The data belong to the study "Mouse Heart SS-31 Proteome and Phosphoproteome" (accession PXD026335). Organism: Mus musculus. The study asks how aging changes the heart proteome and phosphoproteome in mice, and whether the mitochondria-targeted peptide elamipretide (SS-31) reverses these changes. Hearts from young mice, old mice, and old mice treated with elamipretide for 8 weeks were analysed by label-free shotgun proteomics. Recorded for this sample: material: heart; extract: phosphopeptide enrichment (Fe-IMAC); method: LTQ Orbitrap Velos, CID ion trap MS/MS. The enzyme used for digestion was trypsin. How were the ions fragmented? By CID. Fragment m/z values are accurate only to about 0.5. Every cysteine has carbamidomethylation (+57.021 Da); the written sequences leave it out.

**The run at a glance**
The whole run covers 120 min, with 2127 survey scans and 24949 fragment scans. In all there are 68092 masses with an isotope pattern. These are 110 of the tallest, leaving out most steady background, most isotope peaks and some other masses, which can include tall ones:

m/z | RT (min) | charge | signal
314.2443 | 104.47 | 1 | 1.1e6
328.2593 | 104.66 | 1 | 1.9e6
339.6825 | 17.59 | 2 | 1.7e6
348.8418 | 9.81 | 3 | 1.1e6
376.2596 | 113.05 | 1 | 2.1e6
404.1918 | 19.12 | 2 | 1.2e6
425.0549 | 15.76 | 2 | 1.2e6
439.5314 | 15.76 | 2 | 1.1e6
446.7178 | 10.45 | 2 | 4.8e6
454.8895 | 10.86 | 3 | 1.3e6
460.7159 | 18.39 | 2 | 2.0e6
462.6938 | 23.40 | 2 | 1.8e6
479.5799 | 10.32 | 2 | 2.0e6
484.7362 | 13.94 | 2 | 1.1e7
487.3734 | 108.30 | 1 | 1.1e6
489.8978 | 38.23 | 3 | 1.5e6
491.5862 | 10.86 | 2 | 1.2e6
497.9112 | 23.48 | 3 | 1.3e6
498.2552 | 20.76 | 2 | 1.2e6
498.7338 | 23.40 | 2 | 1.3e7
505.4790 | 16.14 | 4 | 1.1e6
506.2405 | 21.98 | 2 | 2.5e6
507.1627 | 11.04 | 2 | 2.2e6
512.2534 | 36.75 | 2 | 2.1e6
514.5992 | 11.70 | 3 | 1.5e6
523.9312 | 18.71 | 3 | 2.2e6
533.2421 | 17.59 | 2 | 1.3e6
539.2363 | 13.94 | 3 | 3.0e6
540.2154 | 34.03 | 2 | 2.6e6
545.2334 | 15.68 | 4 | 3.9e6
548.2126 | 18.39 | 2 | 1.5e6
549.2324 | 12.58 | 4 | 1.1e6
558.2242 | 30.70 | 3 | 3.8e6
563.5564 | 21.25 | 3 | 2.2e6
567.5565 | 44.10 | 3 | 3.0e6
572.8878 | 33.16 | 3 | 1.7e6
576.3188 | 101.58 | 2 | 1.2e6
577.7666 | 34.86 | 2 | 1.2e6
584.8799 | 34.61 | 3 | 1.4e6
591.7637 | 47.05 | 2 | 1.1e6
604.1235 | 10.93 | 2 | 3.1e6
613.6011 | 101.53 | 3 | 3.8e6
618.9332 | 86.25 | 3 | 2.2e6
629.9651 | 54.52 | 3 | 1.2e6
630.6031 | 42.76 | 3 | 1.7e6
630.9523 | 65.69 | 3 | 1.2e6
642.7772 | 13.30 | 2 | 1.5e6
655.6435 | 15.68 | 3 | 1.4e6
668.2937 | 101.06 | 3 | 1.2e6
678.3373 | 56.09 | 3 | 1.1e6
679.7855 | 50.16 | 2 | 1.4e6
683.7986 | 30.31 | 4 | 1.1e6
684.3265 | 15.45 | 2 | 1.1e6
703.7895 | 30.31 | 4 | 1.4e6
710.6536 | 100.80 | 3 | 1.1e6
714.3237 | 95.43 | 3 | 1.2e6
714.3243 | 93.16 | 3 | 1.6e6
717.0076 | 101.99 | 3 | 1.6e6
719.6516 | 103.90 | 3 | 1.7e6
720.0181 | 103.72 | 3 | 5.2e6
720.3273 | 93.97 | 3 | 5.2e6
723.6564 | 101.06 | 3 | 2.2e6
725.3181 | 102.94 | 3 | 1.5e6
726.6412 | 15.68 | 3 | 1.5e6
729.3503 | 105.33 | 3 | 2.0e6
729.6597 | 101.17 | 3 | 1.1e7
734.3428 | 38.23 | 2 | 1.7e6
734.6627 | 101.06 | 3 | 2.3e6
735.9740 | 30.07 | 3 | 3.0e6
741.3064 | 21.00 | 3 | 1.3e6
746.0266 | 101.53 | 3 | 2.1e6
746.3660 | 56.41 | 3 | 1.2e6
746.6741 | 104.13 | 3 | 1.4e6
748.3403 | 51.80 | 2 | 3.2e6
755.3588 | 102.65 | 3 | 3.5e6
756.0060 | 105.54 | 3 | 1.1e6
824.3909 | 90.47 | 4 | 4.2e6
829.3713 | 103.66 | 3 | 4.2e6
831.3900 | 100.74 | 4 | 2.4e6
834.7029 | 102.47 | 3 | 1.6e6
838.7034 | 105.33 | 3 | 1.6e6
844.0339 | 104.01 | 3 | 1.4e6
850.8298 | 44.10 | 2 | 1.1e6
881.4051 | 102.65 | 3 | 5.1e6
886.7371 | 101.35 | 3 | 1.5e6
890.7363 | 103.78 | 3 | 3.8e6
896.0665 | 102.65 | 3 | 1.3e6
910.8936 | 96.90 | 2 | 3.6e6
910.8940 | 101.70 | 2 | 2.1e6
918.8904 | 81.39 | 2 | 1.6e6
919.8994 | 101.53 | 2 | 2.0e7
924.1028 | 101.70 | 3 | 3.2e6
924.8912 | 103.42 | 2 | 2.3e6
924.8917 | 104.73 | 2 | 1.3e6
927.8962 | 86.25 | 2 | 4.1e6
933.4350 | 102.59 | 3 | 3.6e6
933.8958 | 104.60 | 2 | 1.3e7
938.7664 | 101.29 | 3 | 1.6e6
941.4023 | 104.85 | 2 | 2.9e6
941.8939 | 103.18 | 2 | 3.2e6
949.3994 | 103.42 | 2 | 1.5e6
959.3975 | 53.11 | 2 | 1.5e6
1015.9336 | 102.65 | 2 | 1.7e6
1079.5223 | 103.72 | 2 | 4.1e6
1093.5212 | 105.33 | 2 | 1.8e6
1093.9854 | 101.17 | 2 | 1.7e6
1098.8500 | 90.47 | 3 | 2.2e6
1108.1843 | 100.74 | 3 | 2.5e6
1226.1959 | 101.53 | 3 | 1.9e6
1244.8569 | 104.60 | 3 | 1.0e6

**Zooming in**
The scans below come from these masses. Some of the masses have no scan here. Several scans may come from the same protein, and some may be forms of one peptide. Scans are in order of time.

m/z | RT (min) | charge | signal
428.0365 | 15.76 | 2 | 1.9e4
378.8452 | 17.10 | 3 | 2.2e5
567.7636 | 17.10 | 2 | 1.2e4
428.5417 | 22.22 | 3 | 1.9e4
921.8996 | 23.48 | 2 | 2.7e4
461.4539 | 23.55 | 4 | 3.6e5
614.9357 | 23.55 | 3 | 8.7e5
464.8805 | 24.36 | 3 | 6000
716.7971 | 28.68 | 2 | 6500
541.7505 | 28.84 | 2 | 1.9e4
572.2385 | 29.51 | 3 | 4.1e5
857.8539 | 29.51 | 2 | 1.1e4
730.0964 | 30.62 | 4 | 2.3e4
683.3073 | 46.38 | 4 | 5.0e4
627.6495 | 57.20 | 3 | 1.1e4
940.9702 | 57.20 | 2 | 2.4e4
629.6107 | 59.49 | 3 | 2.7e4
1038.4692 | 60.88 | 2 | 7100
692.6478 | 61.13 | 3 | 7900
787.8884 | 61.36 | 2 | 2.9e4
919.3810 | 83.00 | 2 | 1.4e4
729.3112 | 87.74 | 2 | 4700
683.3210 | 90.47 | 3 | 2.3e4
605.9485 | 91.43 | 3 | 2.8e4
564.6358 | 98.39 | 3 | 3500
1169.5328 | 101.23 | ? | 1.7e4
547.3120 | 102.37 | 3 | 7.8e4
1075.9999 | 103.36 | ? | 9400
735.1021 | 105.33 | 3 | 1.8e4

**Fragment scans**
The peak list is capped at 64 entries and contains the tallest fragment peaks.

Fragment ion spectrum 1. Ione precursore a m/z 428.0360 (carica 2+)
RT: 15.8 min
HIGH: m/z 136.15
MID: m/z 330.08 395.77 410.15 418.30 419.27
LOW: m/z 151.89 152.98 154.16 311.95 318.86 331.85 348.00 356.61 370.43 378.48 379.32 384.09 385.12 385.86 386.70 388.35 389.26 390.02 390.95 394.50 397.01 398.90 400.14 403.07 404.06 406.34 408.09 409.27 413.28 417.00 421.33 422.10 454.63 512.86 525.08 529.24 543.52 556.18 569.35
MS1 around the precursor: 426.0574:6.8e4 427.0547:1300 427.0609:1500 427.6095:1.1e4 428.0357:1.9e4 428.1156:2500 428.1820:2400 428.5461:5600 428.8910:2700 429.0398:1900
Match: unknown

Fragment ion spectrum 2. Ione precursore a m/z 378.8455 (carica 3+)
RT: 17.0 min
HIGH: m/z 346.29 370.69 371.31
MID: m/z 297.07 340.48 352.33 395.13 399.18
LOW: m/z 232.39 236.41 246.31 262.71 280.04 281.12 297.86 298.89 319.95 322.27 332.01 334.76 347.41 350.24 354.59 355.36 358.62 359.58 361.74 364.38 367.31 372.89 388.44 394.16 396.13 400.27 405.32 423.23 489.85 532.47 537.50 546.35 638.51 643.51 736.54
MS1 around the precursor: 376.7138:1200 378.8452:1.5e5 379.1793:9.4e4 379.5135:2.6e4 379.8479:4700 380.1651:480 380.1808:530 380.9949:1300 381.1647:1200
Match: ARS[Phospho]PPFHSR - very high
Source protein: Proline rich basic protein 1 (Prob1, A0A087WR45)
Fragment annotation: b5-H3PO4++ (246.31), b3-H3PO4 (297.07), b6-H3PO4++ (319.95), y5++ (322.27), parent-H3PO4+++ (346.29), y6++ (370.69), b4-H3PO4 (394.16), b3 (395.13), b3 iso1 (396.13), y3 (399.18), y3 iso1 (400.27), y4 (546.35)

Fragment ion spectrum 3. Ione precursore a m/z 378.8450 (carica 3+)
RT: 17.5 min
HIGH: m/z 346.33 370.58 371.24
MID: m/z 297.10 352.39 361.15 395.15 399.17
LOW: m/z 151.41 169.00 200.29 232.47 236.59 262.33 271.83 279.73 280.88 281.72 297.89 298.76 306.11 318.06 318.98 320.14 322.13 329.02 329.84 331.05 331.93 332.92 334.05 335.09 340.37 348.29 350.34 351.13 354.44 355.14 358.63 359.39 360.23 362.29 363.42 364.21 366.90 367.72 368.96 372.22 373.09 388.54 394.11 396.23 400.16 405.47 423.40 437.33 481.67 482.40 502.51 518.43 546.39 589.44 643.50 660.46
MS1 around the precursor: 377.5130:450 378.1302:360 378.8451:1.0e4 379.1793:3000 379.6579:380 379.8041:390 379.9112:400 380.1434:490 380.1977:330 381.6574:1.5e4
Same precursor as scan 2. Recurring here: that scan's b3, y3, y4 and y6++.
Match: ARS[Phospho]PPFHSR - very high
Source protein: Proline rich basic protein 1 (Prob1, A0A087WR45)
Fragment annotation: y2 (262.33), b3-H3PO4 (297.10), parent-H3PO4+++ (346.33), y6++ (370.58), b3 (395.15), b3 iso1 (396.23), y3 (399.17), y3 iso1 (400.16), y4 (546.39), b5 (589.44)

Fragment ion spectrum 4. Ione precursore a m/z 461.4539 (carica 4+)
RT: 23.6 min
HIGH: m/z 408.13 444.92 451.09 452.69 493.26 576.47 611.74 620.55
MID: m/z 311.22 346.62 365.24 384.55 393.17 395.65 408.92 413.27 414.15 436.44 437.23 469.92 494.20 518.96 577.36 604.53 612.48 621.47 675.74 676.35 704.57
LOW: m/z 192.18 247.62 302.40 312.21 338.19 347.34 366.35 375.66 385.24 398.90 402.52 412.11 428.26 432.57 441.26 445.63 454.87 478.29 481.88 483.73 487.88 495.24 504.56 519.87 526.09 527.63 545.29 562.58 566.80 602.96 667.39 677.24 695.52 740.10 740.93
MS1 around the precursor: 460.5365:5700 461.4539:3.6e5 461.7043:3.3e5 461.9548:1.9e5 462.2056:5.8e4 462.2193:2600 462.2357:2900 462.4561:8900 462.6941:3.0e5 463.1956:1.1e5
Match: KRHS[Phospho]GDFGADAQGAMSK - very high
Source protein: Myoglobin (Mb, P04247)
Fragment annotation: y6++ (311.22), b9+++ or y7++ (346.62), y3 (365.24), y3 iso1 (366.35), y4 (436.44), b12+++ (451.09), b9-H3PO4++ or b13+++ (469.92), y5 (493.26), y5 iso1 (494.20), b9++ (518.96), b10-H3PO4++ (527.63), b10++ (576.47), b11++ (611.74), b12++ (675.74), b13++ (704.57), b14++ (740.10)

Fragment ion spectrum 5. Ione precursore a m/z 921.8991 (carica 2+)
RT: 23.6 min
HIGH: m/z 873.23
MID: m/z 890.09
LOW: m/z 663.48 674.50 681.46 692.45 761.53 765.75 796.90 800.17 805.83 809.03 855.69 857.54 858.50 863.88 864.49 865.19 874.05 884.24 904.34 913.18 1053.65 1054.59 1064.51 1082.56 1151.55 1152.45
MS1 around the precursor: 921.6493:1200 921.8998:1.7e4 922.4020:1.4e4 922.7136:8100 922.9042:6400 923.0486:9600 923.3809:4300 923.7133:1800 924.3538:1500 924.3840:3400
Match: KRHS[Phospho]GDFGADAQGAMSK - high
Source protein: Myoglobin (Mb, P04247)
Fragment annotation: b6-H3PO4 (663.48), y7 (692.45), b6 (761.53), y16-H3PO4++ (809.03), parent-H3PO4++ (873.23), parent-H2O++ (913.18), b10-H3PO4 (1053.65), y11 (1082.56)

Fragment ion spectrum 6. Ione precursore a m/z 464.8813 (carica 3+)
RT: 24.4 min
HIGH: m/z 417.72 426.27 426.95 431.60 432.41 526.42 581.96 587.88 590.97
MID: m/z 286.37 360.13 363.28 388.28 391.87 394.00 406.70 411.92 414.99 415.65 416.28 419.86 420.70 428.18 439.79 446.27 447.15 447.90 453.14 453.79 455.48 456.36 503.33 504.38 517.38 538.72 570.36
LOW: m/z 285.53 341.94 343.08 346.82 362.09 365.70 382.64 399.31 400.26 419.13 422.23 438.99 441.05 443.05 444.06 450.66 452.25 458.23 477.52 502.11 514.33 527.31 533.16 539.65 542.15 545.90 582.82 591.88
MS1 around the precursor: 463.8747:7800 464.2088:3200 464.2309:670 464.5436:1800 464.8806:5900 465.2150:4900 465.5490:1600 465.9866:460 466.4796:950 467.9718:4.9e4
Match: DPEGRTS[Phospho]PLGGAR - moderate; or DPEGRT[Phospho]SPLGGAR - very low
Too few site-determining ions to place the modification firmly.
Source protein: Proline rich basic protein 1 (Prob1, A0A087WR45)
Fragment annotation under the best match: y4 (360.13), b7-H3PO4++ (363.28), y8++ (419.86), b9++ or y10-H2O++ (517.38), y10++ (526.42), y6 (570.36), y11++ (590.97)

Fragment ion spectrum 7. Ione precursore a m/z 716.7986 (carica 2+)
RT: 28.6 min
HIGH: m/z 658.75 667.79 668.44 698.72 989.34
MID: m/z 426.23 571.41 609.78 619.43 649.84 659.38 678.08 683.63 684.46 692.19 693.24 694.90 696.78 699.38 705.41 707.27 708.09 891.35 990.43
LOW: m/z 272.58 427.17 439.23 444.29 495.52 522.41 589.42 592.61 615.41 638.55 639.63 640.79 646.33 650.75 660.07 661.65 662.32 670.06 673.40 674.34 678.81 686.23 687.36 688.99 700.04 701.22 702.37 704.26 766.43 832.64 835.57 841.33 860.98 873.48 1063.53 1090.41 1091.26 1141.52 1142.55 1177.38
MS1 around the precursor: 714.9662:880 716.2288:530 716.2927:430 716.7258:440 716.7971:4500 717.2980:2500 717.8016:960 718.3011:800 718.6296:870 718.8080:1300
Match: VGVSTPSS[Phospho]GAAS[Phospho]PR - low; or VGVSTPS[Phospho]SGAAS[Phospho]PR - very low; or VGVSTPS[Phospho]S[Phospho]GAASPR - very low
Too few site-determining ions to place the modification firmly.
Source protein: SLAIN motif-containing protein 2 (Slain2, Q8CI08)
Fragment annotation under the best match: b5-H2O (426.23), y3 (439.23), b5 (444.29), parent-H3PO4++ (667.79), y7-H3PO4 (707.27), parent-H2O++ (708.09), y9-H3PO4 (891.35), y9 (989.34), y9 iso1 (990.43), b12-H3PO4 (1063.53), y10 (1090.41), y10 iso1 (1091.26), y11 (1177.38)

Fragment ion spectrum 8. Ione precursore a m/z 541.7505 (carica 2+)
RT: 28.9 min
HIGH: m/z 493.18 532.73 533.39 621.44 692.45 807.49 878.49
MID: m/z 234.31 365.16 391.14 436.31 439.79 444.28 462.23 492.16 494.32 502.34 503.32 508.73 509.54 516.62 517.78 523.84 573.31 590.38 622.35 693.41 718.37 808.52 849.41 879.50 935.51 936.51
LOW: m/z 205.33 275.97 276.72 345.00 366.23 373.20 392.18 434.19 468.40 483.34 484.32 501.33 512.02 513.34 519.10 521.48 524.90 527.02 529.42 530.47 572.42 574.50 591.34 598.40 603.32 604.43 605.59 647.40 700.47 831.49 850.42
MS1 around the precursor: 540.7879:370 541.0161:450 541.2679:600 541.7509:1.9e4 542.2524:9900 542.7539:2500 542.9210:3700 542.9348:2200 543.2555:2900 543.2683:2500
Compared with scan 4, this peptide measures about 760.30 Da lighter. Shared peaks include scan 4's y3, y4 and y5.
Match: FGADAQGAMSK - very high
Source protein: Myoglobin (Mb, P04247)
Fragment annotation: b2 (205.33), y2 (234.31), y3 (365.16), y3 iso1 (366.23), b4-H2O (373.20), b4 (391.14), b4 iso1 (392.18), y4 (436.31), y9++ (439.79), b5-H2O (444.28), b5 (462.23), y10++ (468.40), y5 (493.18), y5 iso1 (494.32), parent-H2O++ (532.73), b6-H2O (572.42), b6-NH3 (573.31), b6-NH3 iso1 (574.50), b6 (590.38), b6 iso1 (591.34), y6-H2O (603.32), y6-NH3 (604.43), y6 (621.44), y6 iso1 (622.35), b7 (647.40), y7 (692.45), y7 iso1 (693.41), b8-H2O (700.47), b8 (718.37), y8 (807.49), y8 iso1 (808.52), b9-H2O (831.49), b9 (849.41), b9 iso1 (850.42), y9 (878.49), y9 iso1 (879.50), y10 (935.51), b10 (936.51)

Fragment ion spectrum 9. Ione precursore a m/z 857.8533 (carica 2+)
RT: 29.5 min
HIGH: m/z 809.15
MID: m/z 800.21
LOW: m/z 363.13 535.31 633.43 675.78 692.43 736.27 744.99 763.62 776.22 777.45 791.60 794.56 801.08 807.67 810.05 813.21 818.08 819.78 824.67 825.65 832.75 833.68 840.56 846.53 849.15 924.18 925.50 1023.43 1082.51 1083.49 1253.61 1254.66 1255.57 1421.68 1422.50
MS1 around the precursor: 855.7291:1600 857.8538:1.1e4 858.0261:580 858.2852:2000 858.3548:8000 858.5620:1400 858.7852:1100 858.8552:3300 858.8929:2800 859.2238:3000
Match: RHS[Phospho]GDFGADAQGAMSK - high
Source protein: Myoglobin (Mb, P04247)
Fragment annotation: b5-H3PO4 (535.31), y7 (692.43), parent-H3PO4++ (809.15), parent-H2O++ (849.15), b9-H3PO4 (925.50), b9 (1023.43), y11 (1082.51), y11 iso1 (1083.49), y13 (1254.66), y13 iso1 (1255.57)

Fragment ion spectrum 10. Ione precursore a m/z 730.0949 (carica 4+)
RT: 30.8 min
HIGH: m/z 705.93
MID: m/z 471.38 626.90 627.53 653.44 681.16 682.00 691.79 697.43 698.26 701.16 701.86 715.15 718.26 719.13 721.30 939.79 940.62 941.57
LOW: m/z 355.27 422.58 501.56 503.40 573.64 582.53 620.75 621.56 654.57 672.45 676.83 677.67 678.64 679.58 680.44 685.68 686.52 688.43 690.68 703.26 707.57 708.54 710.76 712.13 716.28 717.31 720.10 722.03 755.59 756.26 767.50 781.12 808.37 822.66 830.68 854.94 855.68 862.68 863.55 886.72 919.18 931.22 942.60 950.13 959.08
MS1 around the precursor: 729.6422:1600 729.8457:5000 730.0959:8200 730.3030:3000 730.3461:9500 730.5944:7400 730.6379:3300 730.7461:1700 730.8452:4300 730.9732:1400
Match: VVRPRS[Phospho]PS[Phospho]PPQQAPN[Deamidated]GSPHNPPQPSK - low
Source protein: Proline rich basic protein 1 (Prob1, A0A087WR45), if the peptide is right
Fragment annotation: b3 (355.27), b8-H3PO4++ (471.38), y6 (653.44), y6 iso1 (654.57), parent-H3PO4++++ (705.93), y14++ or y20+++ (715.15), y7 (767.50), y18++ (939.79)

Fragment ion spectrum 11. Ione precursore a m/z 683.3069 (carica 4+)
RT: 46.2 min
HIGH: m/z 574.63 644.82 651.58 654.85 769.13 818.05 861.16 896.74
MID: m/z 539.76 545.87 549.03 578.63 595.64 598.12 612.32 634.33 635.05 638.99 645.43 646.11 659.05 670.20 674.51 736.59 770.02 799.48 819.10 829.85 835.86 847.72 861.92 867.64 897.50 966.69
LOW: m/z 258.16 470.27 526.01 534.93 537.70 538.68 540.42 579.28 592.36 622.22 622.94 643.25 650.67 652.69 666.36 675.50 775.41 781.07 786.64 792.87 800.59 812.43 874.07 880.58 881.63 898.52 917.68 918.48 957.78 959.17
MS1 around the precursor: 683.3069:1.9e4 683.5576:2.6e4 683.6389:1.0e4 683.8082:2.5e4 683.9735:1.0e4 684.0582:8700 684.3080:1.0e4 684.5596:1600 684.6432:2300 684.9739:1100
Match: LLKEGEEPTVY[Phospho]SDDEEPKDETAR - low; or LLKEGEEPTVYS[Phospho]DDEEPKDETAR - very low
Too few site-determining ions to place the modification firmly.
Source protein: Membrane-associated progesterone receptor component 1 (Pgrmc1, O55022)
Fragment annotation under the best match: y13+++ (545.87), b10++ (549.03), y10++ (595.64), y16+++ (644.82), b11++ or b6 (670.20), b7 (799.48), b7 iso1 (800.59), y13++ (818.05), y14++ (867.64), b8 (896.74), y16++ (966.69)

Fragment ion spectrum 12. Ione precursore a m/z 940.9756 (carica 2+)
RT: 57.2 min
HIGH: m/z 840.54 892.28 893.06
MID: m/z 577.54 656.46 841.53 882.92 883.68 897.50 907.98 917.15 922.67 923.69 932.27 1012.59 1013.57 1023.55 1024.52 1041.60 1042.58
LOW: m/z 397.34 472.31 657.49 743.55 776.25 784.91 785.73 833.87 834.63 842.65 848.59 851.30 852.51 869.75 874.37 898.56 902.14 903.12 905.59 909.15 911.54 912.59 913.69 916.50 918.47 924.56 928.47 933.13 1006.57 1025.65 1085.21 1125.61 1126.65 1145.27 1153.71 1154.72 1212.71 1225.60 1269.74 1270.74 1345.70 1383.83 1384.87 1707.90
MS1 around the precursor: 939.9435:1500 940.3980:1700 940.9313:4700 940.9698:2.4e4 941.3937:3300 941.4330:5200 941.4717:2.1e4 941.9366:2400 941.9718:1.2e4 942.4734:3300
Match: PALDTNGSLATPSPSPEAR - very high
Source protein: LIM domain-binding protein 3 (Ldb3, Q9JKS4)
Fragment annotation: b4 (397.34), y4 (472.31), y6 (656.46), y6 iso1 (657.49), y7 (743.55), y8 (840.54), y8 iso1 (841.53), y18-H2O++ (883.68), y18++ (892.28), b10-H2O (922.67), b10-NH3 or y9-H2O (923.69), parent-H2O++ (932.27), y10 (1012.59), b11-H2O (1023.55), b11-H2O iso1 (1024.52), b11 (1041.60), b11 iso1 (1042.58), y11 (1125.61), y11 iso1 (1126.65), y12 (1212.71), b13 (1225.60), y13 (1269.74), y14 (1383.83), y14 iso1 (1384.87)

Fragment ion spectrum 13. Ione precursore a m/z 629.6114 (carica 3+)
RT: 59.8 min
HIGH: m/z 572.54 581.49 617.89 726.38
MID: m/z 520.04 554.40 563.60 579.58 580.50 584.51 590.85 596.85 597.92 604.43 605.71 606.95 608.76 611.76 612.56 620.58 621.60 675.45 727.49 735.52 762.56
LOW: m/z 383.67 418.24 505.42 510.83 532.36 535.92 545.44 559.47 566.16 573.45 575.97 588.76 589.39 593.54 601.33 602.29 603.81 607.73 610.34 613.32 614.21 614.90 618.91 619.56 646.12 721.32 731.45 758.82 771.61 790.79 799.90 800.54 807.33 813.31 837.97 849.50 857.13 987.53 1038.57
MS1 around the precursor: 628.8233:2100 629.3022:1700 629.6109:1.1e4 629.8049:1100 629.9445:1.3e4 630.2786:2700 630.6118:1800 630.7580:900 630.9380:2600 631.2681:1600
Match: RSS[Phospho]PAFPGGTSSAWENR - moderate; or RS[Phospho]SPAFPGGTSSAWENR - very low
Too few site-determining ions to place the modification firmly.
Source protein: Proline rich basic protein 1 (Prob1, A0A087WR45)
Fragment annotation under the best match: y3 (418.24), b10++ (520.04), b11-H2O++ (554.40), b11++ (563.60), y11-H2O++ (572.54), y11++ (581.49), b13-H3PO4++ (593.54), parent-H3PO4+++ (596.85), y4 (604.43), b12++ (606.95), y5 (675.45), b6 (726.38), b6 iso1 (727.49), b14++ (735.52), y6 (762.56), y7 (849.50), b10 (1038.57)

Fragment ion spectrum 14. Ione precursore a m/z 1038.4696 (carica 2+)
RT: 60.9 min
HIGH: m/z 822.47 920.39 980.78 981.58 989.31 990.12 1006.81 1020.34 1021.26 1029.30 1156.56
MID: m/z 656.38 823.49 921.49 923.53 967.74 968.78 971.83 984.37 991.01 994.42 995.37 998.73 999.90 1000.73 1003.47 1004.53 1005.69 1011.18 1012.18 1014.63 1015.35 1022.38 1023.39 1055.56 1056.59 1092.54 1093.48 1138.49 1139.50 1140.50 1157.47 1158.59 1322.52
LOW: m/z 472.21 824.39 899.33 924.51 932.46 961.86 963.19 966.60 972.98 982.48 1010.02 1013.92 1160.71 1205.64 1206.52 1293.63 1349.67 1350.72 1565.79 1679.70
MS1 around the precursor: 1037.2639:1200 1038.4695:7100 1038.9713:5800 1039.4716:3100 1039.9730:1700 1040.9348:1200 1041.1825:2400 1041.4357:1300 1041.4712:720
Match: DPALDTNGSLATPS[Phospho]PSPEAR - high; or DPALDTNGSLATPSPS[Phospho]PEAR - very low
Too few site-determining ions to place the modification firmly.
Source protein: LIM domain-binding protein 3 (Ldb3, Q9JKS4)
Fragment annotation under the best match: y4 (472.21), y6 (656.38), y8-H3PO4 (822.47), y8 (920.39), y8 iso1 (921.49), y9-H3PO4 (923.53), y9-H3PO4 iso1 (924.51), b10-H2O (966.60), y19++ (980.78), b10 (984.37), parent-H3PO4++ (989.31), y10-H3PO4 (994.42), y9-H2O (1003.47), y9-H2O iso1 (1004.53), y9 (1021.26), y9 iso1 (1022.38), parent-H2O++ (1029.30), b11 (1055.56), b11 iso1 (1056.59), y10 (1092.54), y10 iso1 (1093.48), b12-H2O (1138.49), b12 (1156.56), b12 iso1 (1157.47), y11 (1205.64), b14-H3PO4 (1322.52), y13 (1349.67), y13 iso1 (1350.72), y16 (1679.70)

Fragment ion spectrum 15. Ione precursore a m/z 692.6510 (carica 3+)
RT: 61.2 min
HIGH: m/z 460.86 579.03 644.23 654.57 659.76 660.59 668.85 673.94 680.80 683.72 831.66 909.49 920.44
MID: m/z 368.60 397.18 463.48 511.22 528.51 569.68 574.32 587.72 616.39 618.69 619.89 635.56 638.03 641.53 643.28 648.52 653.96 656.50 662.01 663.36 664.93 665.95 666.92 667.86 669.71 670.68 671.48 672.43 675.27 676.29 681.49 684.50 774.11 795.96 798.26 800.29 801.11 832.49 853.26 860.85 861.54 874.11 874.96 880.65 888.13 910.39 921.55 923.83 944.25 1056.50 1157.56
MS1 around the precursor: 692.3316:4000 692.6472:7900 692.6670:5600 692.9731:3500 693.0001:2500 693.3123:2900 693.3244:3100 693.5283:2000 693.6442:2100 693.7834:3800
Match: DPALDTNGSLATPSPS[Phospho]PEAR - moderate; or DPALDTNGSLATPS[Phospho]PSPEAR - very low
Too few site-determining ions to place the modification firmly.
Source protein: LIM domain-binding protein 3 (Ldb3, Q9JKS4)
Fragment annotation under the best match: b4 (397.18), y8++ (460.86), b11++ (528.51), b12++ (579.03), parent-H3PO4+++ (659.76), b14-H2O++ (662.01), b14++ (670.68), y13++ (675.27), y8 (920.44), y8 iso1 (921.55)

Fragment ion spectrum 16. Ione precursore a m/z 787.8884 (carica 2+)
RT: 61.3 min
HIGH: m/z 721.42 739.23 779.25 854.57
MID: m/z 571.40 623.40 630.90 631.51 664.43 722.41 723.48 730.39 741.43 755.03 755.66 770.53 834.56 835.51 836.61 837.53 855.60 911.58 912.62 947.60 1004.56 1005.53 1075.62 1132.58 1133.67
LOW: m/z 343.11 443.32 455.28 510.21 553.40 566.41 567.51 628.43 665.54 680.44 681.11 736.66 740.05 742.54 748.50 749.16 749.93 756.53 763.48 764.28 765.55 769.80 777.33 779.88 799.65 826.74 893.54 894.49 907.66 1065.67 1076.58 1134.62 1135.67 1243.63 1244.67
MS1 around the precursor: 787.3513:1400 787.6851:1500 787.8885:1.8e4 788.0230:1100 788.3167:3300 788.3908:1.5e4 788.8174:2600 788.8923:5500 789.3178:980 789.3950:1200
Match: SGAVQGAGLLGPGS[Phospho]PAR - very high
Source protein: SLAIN motif-containing protein 2 (Slain2, Q8CI08)
Fragment annotation: b5 (443.32), y4 (510.21), b7-H2O (553.40), y6-H3PO4 (566.41), b7 (571.40), y7-H3PO4 (623.40), b8 (628.43), y13++ (630.90), y6 (664.43), y6 iso1 (665.54), y14++ (680.44), y7 (721.42), y7 iso1 (722.41), parent-H3PO4++ (739.23), b9 (741.43), b9 iso1 (742.54), parent-H2O++ (779.25), y8 (834.56), y8 iso1 (835.51), b10-H2O (836.61), b10 (854.57), b10 iso1 (855.60), b11-H2O (893.54), b11 (911.58), b11 iso1 (912.62), y9 (947.60), y10 (1004.56), y10 iso1 (1005.53), b13 (1065.67), y11 (1075.62), y11 iso1 (1076.58), y12 (1132.58), y12 iso1 (1133.67), b14-H3PO4 (1134.62), b14-H3PO4 iso1 (1135.67), y13-NH3 (1243.63), y13-NH3 iso1 (1244.67)

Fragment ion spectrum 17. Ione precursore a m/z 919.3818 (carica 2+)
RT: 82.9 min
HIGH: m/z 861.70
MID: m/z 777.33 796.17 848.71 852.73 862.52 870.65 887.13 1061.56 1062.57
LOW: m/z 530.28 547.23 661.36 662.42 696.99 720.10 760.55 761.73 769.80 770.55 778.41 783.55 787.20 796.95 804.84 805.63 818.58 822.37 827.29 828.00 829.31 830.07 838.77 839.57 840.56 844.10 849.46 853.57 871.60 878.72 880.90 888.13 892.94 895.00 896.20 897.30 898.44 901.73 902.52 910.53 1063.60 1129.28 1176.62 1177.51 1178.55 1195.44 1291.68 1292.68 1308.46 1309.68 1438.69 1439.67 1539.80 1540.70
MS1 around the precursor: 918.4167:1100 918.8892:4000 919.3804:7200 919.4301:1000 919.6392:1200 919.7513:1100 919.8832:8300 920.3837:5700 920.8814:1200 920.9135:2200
Match: not identified

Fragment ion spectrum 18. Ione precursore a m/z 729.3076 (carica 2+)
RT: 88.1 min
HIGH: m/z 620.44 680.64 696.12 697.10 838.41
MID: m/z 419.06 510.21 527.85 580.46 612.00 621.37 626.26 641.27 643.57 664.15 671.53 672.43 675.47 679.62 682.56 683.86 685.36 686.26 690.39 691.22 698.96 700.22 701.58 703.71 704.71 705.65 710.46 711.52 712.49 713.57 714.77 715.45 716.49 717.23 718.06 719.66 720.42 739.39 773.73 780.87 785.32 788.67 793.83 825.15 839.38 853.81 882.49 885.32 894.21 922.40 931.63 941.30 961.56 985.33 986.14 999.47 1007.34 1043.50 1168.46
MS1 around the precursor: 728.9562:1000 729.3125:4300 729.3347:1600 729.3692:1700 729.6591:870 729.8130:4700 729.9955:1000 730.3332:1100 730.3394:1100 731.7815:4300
Match: [Gln->pyro-Glu]-QAS[Phospho]M[Oxidation]ELVNSFPR - high
Source protein: Myc target protein 1 (Myct1, Q8R411)
Fragment annotation: y5 (620.44), y5 iso1 (621.37), b5 (626.26), b6-H3PO4 (641.27), parent-H3PO4++ (680.64), y6 (719.66), parent-H2O++ (720.42), b6 (739.39), b7 (838.41), b7 iso1 (839.38), y8 (961.56), b10-H2O (1168.46)

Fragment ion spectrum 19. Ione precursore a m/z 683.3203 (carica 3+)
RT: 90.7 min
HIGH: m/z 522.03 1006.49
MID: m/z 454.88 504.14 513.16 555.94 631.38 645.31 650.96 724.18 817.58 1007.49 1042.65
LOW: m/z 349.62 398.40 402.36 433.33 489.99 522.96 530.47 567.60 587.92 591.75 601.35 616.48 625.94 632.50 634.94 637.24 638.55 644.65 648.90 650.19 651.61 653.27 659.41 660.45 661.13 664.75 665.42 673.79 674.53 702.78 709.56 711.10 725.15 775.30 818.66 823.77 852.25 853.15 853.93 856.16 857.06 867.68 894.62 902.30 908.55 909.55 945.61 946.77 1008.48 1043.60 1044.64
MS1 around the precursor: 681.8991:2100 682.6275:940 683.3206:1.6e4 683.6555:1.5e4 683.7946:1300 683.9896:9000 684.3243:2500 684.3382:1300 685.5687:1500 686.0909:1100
Match: RT[Phospho]PS[Phospho]PPPLPQWTQGVAR - very high
Source protein: Proline rich basic protein 1 (Prob1, A0A087WR45)
Fragment annotation: b7-H3PO4++ (398.40), y4 (402.36), b8-H3PO4++ (454.88), b8++ or b4-H3PO4 (504.14), y9++ (522.03), y5 (530.47), b10-H3PO4++ (567.60), b5-H3PO4 (601.35), y6 (631.38), y6 iso1 (632.50), parent-H3PO4+++ (650.96), b11-H3PO4++ (660.45), b12-H3PO4++ (711.10), y13++ (724.18), y7 (817.58), y7 iso1 (818.66), b8-H3PO4 (908.55), b8-H3PO4 iso1 (909.55), y8 (945.61), b8 (1006.49), b8 iso1 (1007.49), y9 (1042.65), y9 iso1 (1043.60)

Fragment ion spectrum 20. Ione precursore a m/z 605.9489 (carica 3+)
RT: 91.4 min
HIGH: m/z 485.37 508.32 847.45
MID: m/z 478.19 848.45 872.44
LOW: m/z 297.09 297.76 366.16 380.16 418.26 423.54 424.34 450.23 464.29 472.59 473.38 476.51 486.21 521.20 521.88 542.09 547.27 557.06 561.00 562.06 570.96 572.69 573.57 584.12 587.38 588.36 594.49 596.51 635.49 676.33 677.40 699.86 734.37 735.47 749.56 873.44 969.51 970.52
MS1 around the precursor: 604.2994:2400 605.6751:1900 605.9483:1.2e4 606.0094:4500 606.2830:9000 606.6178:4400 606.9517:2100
Match: KGS[Phospho]FSFLPPVEEENR - moderate; or KGSFS[Phospho]FLPPVEEENR - very low
Too few site-determining ions to place the modification firmly.
Source protein: Cardiac-enriched FHL2-interacting protein (CEFIP, D3Z1D3)
Fragment annotation under the best match: y8++ (485.37), b10-H3PO4++ (521.88), y4 (547.27), b10++ (570.96), y5 (676.33), y5 iso1 (677.40), b6 (734.37), b6 iso1 (735.47), b7-H3PO4 (749.56), b7 (847.45), b7 iso1 (848.45), y7 (872.44), y7 iso1 (873.44), y8 (969.51), y8 iso1 (970.52)

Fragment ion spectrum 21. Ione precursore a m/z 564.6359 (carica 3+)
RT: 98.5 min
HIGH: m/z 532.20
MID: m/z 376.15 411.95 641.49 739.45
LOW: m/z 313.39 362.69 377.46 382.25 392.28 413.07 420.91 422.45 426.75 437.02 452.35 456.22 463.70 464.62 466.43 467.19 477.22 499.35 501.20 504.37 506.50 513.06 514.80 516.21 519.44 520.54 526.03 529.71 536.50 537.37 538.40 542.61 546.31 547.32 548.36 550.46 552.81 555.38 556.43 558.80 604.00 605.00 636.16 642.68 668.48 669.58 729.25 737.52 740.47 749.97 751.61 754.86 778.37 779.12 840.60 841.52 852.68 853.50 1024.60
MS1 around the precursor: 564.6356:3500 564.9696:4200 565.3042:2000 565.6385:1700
Match: HGCTVLTALGT[Phospho]ILKK - very high
Source protein: Myoglobin (Mb, P04247)
Fragment annotation: b7-H2O++ (376.15), b8-H2O++ (411.95), b8++ (420.91), parent-H3PO4+++ (532.20), b11-H3PO4++ (547.32), b5 (555.38), b12-H3PO4++ (604.00), y6-H3PO4 (641.49), y6-H3PO4 iso1 (642.68), b6 (668.48), y6 (739.45), y6 iso1 (740.47), b8 (840.60), y7 (852.68), y9 (1024.60)

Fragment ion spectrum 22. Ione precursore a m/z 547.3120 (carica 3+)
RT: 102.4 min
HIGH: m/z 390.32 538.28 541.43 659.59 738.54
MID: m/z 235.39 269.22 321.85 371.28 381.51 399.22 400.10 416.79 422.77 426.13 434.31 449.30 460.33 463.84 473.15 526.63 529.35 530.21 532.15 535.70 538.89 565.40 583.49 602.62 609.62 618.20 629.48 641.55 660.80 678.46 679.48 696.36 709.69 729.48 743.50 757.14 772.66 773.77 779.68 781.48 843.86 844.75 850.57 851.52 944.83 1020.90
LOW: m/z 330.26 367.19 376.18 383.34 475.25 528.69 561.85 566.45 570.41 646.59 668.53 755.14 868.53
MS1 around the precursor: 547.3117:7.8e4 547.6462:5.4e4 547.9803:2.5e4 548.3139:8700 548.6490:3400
Match: [Formyl]-HGCTVLTALGTILKK - moderate
Source protein: Myoglobin (Mb, P04247), if the peptide is right
Fragment annotation: y6++ (330.26), b3 (383.34), b7-H2O++ (390.32), b7++ (399.22), y8++ (422.77), y9++ (473.15), y10++ (529.35), parent-H2O+++ (541.43), b5-H2O (565.40), b5 (583.49), y5 (602.62), b12-H2O++ (618.20), y12++ (629.48), y6-H2O (641.55), y6 (659.59), a6 (668.53), b6-H2O (678.46), b6 (696.36), y13++ (709.69), y7 (772.66), y7 iso1 (773.77), y8 (843.86), b8 (868.53), y9 (944.83)

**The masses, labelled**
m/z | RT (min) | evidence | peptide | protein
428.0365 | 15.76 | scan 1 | not assigned | -
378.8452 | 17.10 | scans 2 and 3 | ARS[Phospho]PPFHSR | Prob1
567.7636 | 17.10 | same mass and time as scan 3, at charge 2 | ARS[Phospho]PPFHSR | Prob1
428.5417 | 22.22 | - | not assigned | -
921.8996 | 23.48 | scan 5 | KRHS[Phospho]GDFGADAQGAMSK | Mb
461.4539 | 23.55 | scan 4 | KRHS[Phospho]GDFGADAQGAMSK | Mb
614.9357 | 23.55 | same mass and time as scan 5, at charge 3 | KRHS[Phospho]GDFGADAQGAMSK | Mb
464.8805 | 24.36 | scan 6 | DPEGRTS[Phospho]PLGGAR (site uncertain) | Prob1
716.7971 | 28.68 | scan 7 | VGVSTPSS[Phospho]GAAS[Phospho]PR (site uncertain) | Slain2
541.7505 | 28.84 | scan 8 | FGADAQGAMSK | Mb
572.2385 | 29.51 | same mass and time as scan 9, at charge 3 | RHS[Phospho]GDFGADAQGAMSK | Mb
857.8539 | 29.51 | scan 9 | RHS[Phospho]GDFGADAQGAMSK | Mb
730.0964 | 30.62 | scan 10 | VVRPRS[Phospho]PS[Phospho]PPQQAPN[Deamidated]GSPHNPPQPSK (only a guess) | Prob1, if the peptide is right
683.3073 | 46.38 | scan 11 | LLKEGEEPTVY[Phospho]SDDEEPKDETAR (site uncertain) | Pgrmc1
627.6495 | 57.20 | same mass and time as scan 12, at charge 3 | PALDTNGSLATPSPSPEAR | Ldb3
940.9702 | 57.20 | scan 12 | PALDTNGSLATPSPSPEAR | Ldb3
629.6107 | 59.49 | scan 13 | RSS[Phospho]PAFPGGTSSAWENR (site uncertain) | Prob1
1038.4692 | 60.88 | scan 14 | DPALDTNGSLATPS[Phospho]PSPEAR (site uncertain) | Ldb3
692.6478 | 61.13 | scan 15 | DPALDTNGSLATPSPS[Phospho]PEAR (site uncertain) | Ldb3
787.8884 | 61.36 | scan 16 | SGAVQGAGLLGPGS[Phospho]PAR | Slain2
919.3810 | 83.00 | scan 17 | not assigned | -
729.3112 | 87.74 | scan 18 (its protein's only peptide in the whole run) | [Gln->pyro-Glu]-QAS[Phospho]M[Oxidation]ELVNSFPR | Myct1 (rests on one peptide)
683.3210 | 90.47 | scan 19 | RT[Phospho]PS[Phospho]PPPLPQWTQGVAR | Prob1
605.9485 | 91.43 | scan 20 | KGS[Phospho]FSFLPPVEEENR (site uncertain) | CEFIP
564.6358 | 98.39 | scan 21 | HGCTVLTALGT[Phospho]ILKK | Mb
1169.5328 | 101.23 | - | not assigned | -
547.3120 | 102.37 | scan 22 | [Formyl]-HGCTVLTALGTILKK (uncertain) | Mb, if the peptide is right
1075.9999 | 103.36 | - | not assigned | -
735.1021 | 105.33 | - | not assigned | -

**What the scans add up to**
- Scans 2, 3, 6, 13 and 19: 4 peptides of Proline rich basic protein 1 (Prob1, A0A087WR45). These scans cover residues 374-382, 421-437, 448-464 and 766-778 of its 1010 residues. Scan 10 may belong here too.
- Scans 4, 5, 8, 9 and 21: 4 peptides of Myoglobin (Mb, P04247). These scans cover residues 65-79 and 118-134 of its 154 residues. Scan 22 may belong here too.
- Scans 7 and 16: 2 peptides of SLAIN motif-containing protein 2 (Slain2, Q8CI08). These scans cover residues 35-65 of its 581 residues.
- Scans 12, 14 and 15: 2 peptides of LIM domain-binding protein 3 (Ldb3, Q9JKS4). These scans cover residues 108-127 of its 723 residues.